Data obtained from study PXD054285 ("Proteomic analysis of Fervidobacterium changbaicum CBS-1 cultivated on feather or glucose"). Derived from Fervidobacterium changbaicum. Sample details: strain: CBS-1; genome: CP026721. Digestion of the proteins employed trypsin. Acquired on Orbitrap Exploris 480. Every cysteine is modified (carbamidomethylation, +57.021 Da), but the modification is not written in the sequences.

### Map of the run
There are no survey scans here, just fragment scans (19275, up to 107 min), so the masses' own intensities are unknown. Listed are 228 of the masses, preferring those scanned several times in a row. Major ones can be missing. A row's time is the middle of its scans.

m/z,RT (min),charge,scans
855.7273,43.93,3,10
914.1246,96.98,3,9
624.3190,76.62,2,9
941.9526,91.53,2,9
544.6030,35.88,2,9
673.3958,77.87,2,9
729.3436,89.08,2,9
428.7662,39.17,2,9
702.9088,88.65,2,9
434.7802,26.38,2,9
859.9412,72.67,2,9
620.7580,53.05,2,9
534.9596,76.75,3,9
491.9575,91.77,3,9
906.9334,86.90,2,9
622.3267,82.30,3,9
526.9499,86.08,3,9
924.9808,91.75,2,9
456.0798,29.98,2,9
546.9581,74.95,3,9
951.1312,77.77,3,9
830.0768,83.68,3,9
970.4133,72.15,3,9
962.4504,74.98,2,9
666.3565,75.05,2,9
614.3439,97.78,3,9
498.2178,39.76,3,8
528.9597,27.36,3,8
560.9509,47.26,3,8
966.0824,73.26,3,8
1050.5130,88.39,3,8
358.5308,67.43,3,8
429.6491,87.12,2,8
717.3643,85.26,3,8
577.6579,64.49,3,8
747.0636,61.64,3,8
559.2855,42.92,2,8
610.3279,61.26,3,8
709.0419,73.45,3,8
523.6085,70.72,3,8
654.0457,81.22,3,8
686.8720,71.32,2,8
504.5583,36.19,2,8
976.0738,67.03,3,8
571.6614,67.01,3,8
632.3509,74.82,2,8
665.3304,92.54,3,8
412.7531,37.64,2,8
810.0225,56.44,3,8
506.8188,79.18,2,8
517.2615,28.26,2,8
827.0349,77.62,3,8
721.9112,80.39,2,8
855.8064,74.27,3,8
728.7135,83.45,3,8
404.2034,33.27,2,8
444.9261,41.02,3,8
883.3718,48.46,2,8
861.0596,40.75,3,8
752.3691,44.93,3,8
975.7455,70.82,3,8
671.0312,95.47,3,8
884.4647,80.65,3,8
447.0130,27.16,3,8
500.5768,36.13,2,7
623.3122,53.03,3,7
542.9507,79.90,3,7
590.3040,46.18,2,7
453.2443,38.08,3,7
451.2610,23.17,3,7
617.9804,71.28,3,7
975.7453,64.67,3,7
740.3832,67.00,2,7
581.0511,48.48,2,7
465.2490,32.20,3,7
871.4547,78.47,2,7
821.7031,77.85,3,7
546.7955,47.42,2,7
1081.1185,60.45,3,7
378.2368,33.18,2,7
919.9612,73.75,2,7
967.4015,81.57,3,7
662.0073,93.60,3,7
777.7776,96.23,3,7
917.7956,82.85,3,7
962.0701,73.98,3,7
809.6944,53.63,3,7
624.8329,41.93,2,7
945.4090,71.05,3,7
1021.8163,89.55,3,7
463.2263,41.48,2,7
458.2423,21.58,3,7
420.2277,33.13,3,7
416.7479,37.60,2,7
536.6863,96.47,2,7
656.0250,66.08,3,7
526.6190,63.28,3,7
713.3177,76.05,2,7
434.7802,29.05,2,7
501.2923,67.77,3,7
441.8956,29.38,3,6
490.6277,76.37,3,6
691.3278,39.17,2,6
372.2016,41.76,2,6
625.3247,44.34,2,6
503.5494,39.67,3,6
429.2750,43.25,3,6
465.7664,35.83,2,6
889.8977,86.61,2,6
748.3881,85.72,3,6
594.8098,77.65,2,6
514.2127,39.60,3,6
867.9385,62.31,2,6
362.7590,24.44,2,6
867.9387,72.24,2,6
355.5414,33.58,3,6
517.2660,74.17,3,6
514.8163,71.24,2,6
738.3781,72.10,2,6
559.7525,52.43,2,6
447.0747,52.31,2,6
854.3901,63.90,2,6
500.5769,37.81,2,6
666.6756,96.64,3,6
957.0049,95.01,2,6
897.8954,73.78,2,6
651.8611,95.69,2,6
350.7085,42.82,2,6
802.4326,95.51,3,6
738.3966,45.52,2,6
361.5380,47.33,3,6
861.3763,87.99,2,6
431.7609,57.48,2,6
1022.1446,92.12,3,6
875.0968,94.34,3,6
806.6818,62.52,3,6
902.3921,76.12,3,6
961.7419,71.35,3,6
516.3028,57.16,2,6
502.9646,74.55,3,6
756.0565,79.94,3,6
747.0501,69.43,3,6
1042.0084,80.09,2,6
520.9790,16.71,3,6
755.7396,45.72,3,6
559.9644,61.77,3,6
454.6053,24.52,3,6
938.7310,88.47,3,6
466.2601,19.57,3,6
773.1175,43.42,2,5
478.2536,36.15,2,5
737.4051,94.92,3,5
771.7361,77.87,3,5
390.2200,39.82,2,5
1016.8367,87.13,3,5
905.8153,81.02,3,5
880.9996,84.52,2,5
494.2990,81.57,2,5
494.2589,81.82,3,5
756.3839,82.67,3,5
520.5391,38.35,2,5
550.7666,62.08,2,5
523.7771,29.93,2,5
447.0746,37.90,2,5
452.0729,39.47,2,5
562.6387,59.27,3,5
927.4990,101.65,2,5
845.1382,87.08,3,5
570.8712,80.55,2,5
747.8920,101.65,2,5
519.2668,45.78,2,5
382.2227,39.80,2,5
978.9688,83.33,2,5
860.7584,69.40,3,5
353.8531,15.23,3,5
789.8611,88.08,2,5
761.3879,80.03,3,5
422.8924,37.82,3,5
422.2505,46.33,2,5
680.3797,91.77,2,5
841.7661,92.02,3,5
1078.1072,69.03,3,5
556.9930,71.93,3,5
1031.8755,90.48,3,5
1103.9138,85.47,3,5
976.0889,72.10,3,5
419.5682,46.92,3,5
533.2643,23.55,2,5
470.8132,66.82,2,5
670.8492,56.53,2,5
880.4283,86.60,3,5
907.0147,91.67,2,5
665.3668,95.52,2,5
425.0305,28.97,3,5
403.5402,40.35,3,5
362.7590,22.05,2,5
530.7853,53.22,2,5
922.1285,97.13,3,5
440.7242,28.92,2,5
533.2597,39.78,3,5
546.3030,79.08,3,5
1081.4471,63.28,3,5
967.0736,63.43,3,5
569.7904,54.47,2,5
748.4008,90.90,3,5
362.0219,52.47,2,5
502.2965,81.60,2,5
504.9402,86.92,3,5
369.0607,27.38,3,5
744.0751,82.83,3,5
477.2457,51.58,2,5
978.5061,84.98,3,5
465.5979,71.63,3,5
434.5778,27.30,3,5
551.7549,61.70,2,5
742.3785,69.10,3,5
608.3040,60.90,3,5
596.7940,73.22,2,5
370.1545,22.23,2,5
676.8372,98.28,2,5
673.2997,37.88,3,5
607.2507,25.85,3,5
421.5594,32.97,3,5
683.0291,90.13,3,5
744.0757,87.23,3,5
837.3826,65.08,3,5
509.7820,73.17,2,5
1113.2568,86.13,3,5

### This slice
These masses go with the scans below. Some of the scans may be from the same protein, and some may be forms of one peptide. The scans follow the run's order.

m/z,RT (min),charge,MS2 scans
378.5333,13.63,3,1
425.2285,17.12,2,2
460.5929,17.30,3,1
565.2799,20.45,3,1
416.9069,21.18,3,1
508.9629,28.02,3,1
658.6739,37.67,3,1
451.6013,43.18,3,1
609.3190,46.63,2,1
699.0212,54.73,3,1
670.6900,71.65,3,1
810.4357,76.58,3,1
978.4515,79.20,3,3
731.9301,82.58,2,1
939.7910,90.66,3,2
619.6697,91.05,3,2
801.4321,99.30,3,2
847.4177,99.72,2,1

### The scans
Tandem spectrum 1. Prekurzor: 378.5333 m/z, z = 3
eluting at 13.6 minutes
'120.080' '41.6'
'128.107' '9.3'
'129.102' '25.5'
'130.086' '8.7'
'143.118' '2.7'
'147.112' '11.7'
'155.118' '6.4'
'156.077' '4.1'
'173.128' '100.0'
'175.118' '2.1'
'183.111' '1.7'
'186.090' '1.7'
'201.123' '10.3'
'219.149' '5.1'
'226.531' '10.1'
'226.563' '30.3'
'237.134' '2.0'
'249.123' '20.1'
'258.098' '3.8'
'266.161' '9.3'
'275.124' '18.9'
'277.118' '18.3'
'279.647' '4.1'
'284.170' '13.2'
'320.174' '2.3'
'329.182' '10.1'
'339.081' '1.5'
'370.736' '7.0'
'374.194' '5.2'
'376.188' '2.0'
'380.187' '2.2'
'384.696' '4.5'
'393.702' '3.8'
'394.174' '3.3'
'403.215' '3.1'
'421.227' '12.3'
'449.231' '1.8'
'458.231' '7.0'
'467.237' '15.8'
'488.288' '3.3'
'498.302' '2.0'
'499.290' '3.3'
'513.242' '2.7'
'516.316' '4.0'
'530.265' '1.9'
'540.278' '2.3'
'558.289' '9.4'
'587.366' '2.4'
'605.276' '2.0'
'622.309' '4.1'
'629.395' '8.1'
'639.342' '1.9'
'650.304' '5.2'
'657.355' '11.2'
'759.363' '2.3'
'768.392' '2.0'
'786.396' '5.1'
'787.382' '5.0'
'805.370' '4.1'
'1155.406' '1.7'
Top candidate: TVFEVHHHK
Confidence: 0.99
Next best: n/a
Interpreted peaks:
y1: 147.112
y2: 284.170
y3: 421.227
y4: 558.289
y4^2: 279.647
y5: 657.355
y5^2: 329.182
y6: 786.396
y6^2: 393.702
y7^2: 467.237
b2: 201.123
y1-H2O: 129.102
y1-NH3: 130.086
y2-H2O: 266.161
y4-H2O: 540.278
y6-H2O: 768.392
y6-H2O^2: 384.696
y7-H2O^2: 458.231
b2-H2O: 183.111
a2: 173.128
internal VH: 237.134
internal FE-CO: 249.123
internal HH: 275.124
internal FE: 277.118
internal VHH: 374.194
internal VFE: 376.188
internal FEVH: 513.242
imm(F): 120.080

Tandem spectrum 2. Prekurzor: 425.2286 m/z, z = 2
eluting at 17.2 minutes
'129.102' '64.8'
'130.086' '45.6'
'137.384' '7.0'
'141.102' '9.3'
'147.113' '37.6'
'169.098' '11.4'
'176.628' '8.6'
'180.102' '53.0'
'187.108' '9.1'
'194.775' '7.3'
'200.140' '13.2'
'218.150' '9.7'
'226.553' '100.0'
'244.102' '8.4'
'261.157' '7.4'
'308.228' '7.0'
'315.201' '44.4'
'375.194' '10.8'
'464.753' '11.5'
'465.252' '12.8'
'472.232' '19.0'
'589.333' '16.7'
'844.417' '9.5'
Top candidate: no peptide assigned

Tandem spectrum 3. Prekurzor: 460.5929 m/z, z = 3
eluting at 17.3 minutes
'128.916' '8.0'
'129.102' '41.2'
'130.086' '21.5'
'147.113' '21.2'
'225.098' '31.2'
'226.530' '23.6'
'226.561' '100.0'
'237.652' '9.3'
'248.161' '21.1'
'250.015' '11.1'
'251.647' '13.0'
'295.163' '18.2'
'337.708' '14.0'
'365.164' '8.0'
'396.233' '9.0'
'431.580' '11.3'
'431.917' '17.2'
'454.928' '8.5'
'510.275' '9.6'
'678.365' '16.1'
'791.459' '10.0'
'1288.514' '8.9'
Top candidate: SHKVHITDTLTK
Confidence: 0.99
Next best: n/a
Interpreted peaks:
y1: 147.113
y2: 248.161
y6: 678.365
y7: 791.459
y7^2: 396.233
b2: 225.098
b5^2: 295.163
b9^2: 510.275
y1-H2O: 129.102
y1-NH3: 130.086

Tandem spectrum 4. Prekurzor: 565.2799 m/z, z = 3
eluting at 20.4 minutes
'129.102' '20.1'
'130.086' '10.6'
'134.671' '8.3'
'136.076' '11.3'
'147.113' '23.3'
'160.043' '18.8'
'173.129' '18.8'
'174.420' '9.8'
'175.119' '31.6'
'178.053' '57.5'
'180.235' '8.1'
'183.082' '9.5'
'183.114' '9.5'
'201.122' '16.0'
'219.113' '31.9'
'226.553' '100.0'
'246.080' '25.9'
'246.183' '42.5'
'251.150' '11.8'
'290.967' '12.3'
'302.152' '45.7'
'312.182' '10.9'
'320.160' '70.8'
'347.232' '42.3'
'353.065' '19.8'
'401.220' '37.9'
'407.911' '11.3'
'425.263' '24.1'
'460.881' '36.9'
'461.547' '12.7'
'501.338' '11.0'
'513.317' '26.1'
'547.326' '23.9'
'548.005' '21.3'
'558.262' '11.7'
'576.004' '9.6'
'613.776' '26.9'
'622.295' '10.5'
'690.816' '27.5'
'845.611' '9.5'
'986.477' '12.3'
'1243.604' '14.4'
Top candidate: VTIHQETCYHLHR
Confidence: 0.99
Next best: n/a
Interpreted peaks:
y1: 175.119
y2: 312.182
y3: 425.263
y7: 986.477
y8^2: 558.262
y9^2: 622.295
y10^2: 690.816
y10^3: 460.881
b2: 201.122
y9-NH3^2: 613.776
b2-H2O: 183.114
a2: 173.129
imm(Y): 136.076

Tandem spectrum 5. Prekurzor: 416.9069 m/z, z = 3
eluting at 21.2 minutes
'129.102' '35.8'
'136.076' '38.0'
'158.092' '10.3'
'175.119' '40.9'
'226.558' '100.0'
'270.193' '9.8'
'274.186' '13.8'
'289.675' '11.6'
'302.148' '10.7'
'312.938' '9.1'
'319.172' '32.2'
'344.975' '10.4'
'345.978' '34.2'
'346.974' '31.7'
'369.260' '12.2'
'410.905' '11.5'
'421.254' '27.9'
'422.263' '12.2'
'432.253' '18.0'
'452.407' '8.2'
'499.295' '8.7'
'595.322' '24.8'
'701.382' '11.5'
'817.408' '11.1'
Top candidate: RIVESDKFVR
Confidence: 0.99
Next best: n/a
Interpreted peaks:
y1: 175.119
y2: 274.186
y3: 421.254
b2: 270.193
b3: 369.260
y1-NH3: 158.092
p-H2O^3: 410.905

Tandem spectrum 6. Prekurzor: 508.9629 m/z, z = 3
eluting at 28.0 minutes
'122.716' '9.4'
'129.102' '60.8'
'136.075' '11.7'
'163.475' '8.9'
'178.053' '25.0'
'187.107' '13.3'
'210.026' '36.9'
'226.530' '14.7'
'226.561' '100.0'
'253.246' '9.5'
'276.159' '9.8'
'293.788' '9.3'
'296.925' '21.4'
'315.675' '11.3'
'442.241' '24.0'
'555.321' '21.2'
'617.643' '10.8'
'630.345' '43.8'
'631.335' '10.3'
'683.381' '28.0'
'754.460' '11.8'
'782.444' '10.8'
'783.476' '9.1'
Top candidate: RGEVIQVLPKEEK
Confidence: 0.99
Next best: n/a
Interpreted peaks:
y2: 276.159
y5: 630.345
y5^2: 315.675
b4: 442.241
b5: 555.321
b6: 683.381
b7: 782.444
y1-H2O: 129.102

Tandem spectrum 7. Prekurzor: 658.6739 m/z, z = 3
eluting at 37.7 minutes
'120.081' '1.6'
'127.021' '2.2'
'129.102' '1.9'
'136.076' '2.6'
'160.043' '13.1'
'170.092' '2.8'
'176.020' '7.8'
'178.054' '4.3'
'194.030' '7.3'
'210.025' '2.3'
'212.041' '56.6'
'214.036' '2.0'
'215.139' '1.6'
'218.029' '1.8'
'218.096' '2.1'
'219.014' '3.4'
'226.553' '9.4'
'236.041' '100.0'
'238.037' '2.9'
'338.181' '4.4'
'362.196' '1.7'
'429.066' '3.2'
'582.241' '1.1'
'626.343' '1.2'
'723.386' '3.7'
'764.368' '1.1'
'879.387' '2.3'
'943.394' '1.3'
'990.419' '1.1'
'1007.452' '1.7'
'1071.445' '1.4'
Top candidate: EIEDVKVQFYPGKEHR
Confidence: 0.60
Next best: n/a
Interpreted peaks:
y5: 626.343
y6: 723.386
y6^2: 362.196
a2: 215.139
imm(F): 120.081
imm(Y): 136.076

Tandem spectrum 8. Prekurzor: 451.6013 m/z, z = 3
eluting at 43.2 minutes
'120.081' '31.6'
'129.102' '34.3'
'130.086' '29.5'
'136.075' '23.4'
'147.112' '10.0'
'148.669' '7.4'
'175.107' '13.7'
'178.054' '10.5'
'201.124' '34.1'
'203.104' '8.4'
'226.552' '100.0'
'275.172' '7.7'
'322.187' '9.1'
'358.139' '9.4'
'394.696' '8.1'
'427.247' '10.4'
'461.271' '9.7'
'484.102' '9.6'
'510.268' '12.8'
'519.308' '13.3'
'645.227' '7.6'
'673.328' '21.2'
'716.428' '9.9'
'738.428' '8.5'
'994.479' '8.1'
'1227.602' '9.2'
Top candidate: TTIALHAIASVQK
Confidence: 0.99
Next best: n/a
From: Protein RecA (recA, A0ABX5QSM3)
Interpreted peaks:
y1: 147.112
y2: 275.172
y4: 461.271
y7: 716.428
y8^2: 427.247
y10^2: 519.308
b2: 203.104
y1-H2O: 129.102
y1-NH3: 130.086
a2: 175.107
internal ALH: 322.187

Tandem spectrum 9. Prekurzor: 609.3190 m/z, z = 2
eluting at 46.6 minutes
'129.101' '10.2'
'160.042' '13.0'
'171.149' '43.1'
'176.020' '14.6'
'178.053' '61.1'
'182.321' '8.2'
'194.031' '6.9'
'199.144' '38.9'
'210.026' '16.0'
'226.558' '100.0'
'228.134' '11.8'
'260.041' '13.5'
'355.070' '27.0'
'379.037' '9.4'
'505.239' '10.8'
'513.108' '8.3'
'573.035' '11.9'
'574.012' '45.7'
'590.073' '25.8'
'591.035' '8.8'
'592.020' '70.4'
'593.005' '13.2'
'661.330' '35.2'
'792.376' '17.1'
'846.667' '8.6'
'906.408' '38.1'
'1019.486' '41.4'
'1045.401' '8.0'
Top candidate: VVINMGVGEGSR
Confidence: 0.90
Next best: n/a
Interpreted peaks:
y5: 505.239
y7: 661.330
y8: 792.376
y9: 906.408
y10: 1019.486
b2: 199.144
a2: 171.149

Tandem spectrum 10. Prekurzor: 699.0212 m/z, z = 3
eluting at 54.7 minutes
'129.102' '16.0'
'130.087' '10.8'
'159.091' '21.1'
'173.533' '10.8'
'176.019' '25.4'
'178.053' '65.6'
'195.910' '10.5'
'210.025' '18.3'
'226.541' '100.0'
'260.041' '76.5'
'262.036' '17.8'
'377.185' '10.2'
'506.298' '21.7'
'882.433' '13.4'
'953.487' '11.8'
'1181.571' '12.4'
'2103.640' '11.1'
Top candidate: WKEENKVDIAFNDPVYK
Confidence: 0.90
Next best: n/a
Interpreted peaks:
y4: 506.298
y7: 882.433
y8: 953.487
y10: 1181.571
y1-H2O: 129.102
y1-NH3: 130.087
imm(W): 159.091

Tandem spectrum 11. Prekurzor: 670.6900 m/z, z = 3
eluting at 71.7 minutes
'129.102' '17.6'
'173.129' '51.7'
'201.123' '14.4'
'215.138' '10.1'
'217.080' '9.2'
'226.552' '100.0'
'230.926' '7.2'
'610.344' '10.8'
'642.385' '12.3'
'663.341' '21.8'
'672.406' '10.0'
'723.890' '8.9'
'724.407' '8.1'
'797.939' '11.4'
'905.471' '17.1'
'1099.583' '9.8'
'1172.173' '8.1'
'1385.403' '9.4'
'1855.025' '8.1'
Top candidate: SLSEFIDGLEKKPEYVR
Confidence: 0.60
Next best: n/a
Interpreted peaks:
y5: 663.341
y12^2: 723.890
y15^2: 905.471
b2: 201.123
a2: 173.129

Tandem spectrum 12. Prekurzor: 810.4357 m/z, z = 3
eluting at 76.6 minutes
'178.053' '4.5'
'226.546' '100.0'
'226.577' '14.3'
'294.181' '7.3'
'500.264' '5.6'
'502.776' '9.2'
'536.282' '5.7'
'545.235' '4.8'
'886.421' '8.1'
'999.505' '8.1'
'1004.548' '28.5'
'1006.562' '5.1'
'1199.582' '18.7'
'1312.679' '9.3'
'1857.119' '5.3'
Top candidate: TVEEREAALAELLPLQKEDFK
Confidence: 0.90
Next best: n/a
Interpreted peaks:
y2: 294.181
y8: 1004.548
y8^2: 502.776
b8: 886.421
b9: 999.505
b9^2: 500.264
b11: 1199.582
b12: 1312.679

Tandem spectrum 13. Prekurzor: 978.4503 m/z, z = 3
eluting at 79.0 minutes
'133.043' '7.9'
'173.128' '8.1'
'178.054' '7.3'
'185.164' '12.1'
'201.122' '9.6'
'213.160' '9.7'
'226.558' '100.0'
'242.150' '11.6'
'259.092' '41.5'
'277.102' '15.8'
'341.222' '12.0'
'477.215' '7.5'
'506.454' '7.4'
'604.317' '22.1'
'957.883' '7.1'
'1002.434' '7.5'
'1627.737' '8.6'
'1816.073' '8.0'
Top candidate: VLQPETDLECAKDAADSCPTAAISIEE
Confidence: 0.60
Next best: n/a
From: Ferredoxin (CBS1_07995, A0ABX5QT23), if the peptide is right
Interpreted peaks:
y2: 277.102
y4: 477.215
b2: 213.160
b3: 341.222
b18^2: 1002.434
y2-H2O: 259.092
a2: 185.164
imm(C(cam)): 133.043

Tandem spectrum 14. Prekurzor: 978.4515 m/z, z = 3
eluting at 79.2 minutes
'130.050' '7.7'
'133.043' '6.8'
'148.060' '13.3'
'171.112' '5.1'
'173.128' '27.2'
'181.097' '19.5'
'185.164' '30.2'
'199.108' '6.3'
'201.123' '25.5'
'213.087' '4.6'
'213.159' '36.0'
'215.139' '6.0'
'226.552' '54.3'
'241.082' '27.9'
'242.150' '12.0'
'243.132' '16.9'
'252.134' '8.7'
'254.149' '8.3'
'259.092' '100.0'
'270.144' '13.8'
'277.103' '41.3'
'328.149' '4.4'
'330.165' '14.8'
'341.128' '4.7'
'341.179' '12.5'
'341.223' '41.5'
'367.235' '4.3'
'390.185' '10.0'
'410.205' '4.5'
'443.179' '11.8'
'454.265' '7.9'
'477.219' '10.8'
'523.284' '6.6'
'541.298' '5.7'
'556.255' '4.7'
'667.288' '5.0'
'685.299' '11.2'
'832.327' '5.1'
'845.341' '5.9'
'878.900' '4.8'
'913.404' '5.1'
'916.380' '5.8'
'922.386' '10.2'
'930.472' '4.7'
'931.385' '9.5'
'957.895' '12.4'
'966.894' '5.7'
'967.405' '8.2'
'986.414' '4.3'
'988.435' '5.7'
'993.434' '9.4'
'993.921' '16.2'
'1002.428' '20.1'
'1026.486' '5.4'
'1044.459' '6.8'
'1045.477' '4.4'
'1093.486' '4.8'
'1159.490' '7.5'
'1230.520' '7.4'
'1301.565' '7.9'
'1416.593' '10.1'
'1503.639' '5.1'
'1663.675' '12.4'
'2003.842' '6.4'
Top candidate: VLQPETDLECAKDAADSCPTAAISIEE
Confidence: 0.90
Next best: n/a
From: Ferredoxin (CBS1_07995, A0ABX5QT23)
Interpreted peaks:
y1: 148.060
y2: 277.103
y3: 390.185
y4: 477.219
y9: 930.472
b2: 213.159
b3: 341.223
b16^2: 878.900
b18: 2003.842
b18^2: 1002.428
y1-H2O: 130.050
y2-H2O: 259.092
b17-H2O^2: 913.404
b18-H2O^2: 993.434
b18-NH3^2: 993.921
a2: 185.164
internal PT-CO: 171.112
internal IS-CO: 173.128
internal PT-H2O: 181.097
internal PT: 199.108
internal IS: 201.123
internal LE-CO: 215.139
internal LQ: 242.150
internal LE: 243.132
internal PTA-H2O: 252.134
internal PTA: 270.144
internal PET: 328.149
internal TDL: 330.165
internal PTAA: 341.179
internal PETD: 443.179
internal PTAAI: 454.265
internal PTAAIS: 541.298
internal PETDL: 556.255
internal PETDLE: 685.299
imm(C(cam)): 133.043

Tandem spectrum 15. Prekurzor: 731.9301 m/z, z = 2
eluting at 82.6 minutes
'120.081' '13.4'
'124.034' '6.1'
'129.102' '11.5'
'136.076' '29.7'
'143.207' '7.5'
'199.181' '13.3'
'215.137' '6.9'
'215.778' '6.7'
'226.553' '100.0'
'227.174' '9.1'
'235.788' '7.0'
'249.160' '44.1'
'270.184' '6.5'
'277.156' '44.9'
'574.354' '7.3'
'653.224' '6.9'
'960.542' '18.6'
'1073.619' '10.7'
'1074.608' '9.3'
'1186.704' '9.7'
Top candidate: YLILTEGVILNSK
Confidence: 0.90
Next best: n/a
Interpreted peaks:
y5: 574.354
y9: 960.542
y10: 1073.619
y11: 1186.704
b2: 277.156
y1-H2O: 129.102
a2: 249.160
internal LI-CO: 199.181
internal LT: 215.137
internal LI: 227.174
imm(Y): 136.076

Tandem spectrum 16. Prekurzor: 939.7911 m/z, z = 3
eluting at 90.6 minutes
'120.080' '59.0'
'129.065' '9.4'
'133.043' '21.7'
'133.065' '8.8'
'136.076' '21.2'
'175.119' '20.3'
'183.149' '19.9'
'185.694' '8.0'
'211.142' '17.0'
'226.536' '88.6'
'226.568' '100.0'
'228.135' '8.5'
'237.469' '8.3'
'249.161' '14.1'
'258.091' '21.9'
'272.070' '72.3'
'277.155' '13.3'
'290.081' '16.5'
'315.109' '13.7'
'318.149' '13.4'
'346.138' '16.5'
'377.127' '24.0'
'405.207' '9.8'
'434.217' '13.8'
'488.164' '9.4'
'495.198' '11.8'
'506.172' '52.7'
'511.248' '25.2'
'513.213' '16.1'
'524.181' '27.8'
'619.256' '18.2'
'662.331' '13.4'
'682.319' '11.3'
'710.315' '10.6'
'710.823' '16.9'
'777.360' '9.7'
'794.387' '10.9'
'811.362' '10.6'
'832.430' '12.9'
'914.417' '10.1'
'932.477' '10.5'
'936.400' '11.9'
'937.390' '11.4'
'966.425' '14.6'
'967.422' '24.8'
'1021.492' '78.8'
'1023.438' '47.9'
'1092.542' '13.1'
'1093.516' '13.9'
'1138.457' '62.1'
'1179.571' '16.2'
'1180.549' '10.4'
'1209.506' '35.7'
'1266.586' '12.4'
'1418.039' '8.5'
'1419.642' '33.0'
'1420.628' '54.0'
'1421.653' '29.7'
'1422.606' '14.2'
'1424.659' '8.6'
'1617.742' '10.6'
Top candidate: LYEAQNIVDGSFTLSSAPLENYGGSGK
Confidence: 0.90
Next best: n/a
Interpreted peaks:
y5: 405.207
y7: 682.319
y8: 811.362
y10: 1021.492
y10^2: 511.248
y11: 1092.542
y12: 1179.571
y13: 1266.586
b2: 277.155
b7: 832.430
b13-NH3: 1421.653
a2: 249.161
imm(F): 120.080
imm(Y): 136.076

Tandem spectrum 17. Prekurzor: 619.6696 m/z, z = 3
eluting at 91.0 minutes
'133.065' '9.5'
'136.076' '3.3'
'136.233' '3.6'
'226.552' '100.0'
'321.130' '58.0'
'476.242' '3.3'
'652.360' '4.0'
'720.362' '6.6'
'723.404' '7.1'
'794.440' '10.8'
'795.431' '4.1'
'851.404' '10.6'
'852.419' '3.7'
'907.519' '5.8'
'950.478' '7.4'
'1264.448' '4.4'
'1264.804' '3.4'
Top candidate: PHSVLEGMVIAAYTIGAK
Confidence: 0.90
Next best: n/a
Interpreted peaks:
y6: 652.360
y7: 723.404
y8: 794.440
y9: 907.519
b7: 720.362
b8: 851.404
b9: 950.478
imm(Y): 136.076

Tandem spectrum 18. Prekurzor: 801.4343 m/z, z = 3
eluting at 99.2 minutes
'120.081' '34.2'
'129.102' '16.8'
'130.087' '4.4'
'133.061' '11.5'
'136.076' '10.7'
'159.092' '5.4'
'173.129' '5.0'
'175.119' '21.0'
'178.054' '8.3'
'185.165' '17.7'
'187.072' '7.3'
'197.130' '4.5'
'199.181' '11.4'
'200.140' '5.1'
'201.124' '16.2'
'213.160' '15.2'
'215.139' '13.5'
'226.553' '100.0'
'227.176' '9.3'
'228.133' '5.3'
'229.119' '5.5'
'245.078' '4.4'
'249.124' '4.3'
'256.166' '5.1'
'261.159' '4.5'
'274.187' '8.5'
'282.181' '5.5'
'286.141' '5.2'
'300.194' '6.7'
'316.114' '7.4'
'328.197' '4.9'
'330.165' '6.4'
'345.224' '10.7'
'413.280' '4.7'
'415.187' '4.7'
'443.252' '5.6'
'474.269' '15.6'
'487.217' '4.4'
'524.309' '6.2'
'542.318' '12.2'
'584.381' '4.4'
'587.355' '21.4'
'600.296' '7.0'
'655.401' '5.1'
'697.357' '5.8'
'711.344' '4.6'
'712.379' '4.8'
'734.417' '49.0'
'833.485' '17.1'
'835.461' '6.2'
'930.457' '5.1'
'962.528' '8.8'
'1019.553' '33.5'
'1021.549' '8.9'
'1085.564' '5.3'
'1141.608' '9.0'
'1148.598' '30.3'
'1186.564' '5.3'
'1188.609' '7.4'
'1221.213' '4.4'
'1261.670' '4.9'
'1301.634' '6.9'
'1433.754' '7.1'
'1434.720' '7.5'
Top candidate: VLSIEIGGTVGDIEGEVFLEAVR
Confidence: 0.99
Next best: n/a
From: CTP synthase (pyrG, A0ABX5QUF2)
Interpreted peaks:
y1: 175.119
y2: 274.187
y3: 345.224
y4: 474.269
y5: 587.355
y6: 734.417
y7: 833.485
y8: 962.528
y9: 1019.553
y10: 1148.598
y11: 1261.670
b2: 213.160
b3: 300.194
b4: 413.280
b5: 542.318
b6: 655.401
b12: 1141.608
y3-NH3: 328.197
b3-H2O: 282.181
b5-H2O: 524.309
a2: 185.165
internal LS-CO: 173.129
internal EG: 187.072
internal LS: 201.124
internal IGG: 228.133
internal DI: 229.119
internal FL: 261.159
internal GDI: 286.141
internal EGE: 316.114
internal SIE: 330.165
internal LSIE: 443.252
imm(F): 120.081

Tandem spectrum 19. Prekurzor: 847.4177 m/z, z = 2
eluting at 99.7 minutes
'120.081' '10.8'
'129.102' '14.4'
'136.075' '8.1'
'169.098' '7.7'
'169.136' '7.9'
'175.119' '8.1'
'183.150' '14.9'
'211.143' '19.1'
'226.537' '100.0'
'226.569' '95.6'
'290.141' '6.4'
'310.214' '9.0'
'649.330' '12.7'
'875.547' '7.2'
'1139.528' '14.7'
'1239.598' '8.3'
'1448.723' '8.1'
Top candidate: none found

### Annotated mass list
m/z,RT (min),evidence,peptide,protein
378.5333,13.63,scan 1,TVFEVHHHK,-
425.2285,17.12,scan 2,no label,-
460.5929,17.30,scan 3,SHKVHITDTLTK,-
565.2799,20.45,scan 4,VTIHQETCYHLHR,-
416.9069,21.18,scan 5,RIVESDKFVR,-
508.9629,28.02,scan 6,RGEVIQVLPKEEK,-
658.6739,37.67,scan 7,EIEDVKVQFYPGKEHR (uncertain),-
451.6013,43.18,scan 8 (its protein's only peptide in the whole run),TTIALHAIASVQK,recA (rests on one peptide)
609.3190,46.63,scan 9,VVINMGVGEGSR,-
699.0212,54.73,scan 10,WKEENKVDIAFNDPVYK,-
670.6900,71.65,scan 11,SLSEFIDGLEKKPEYVR (uncertain),-
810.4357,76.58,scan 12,TVEEREAALAELLPLQKEDFK,-
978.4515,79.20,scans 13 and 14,VLQPETDLECAKDAADSCPTAAISIEE,Ferredoxin (A0ABX5QT23)
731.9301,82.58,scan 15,YLILTEGVILNSK,-
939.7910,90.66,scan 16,LYEAQNIVDGSFTLSSAPLENYGGSGK,-
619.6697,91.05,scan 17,PHSVLEGMVIAAYTIGAK,-
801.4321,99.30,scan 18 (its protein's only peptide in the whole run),VLSIEIGGTVGDIEGEVFLEAVR,pyrG (rests on one peptide)
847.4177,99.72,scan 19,no label,-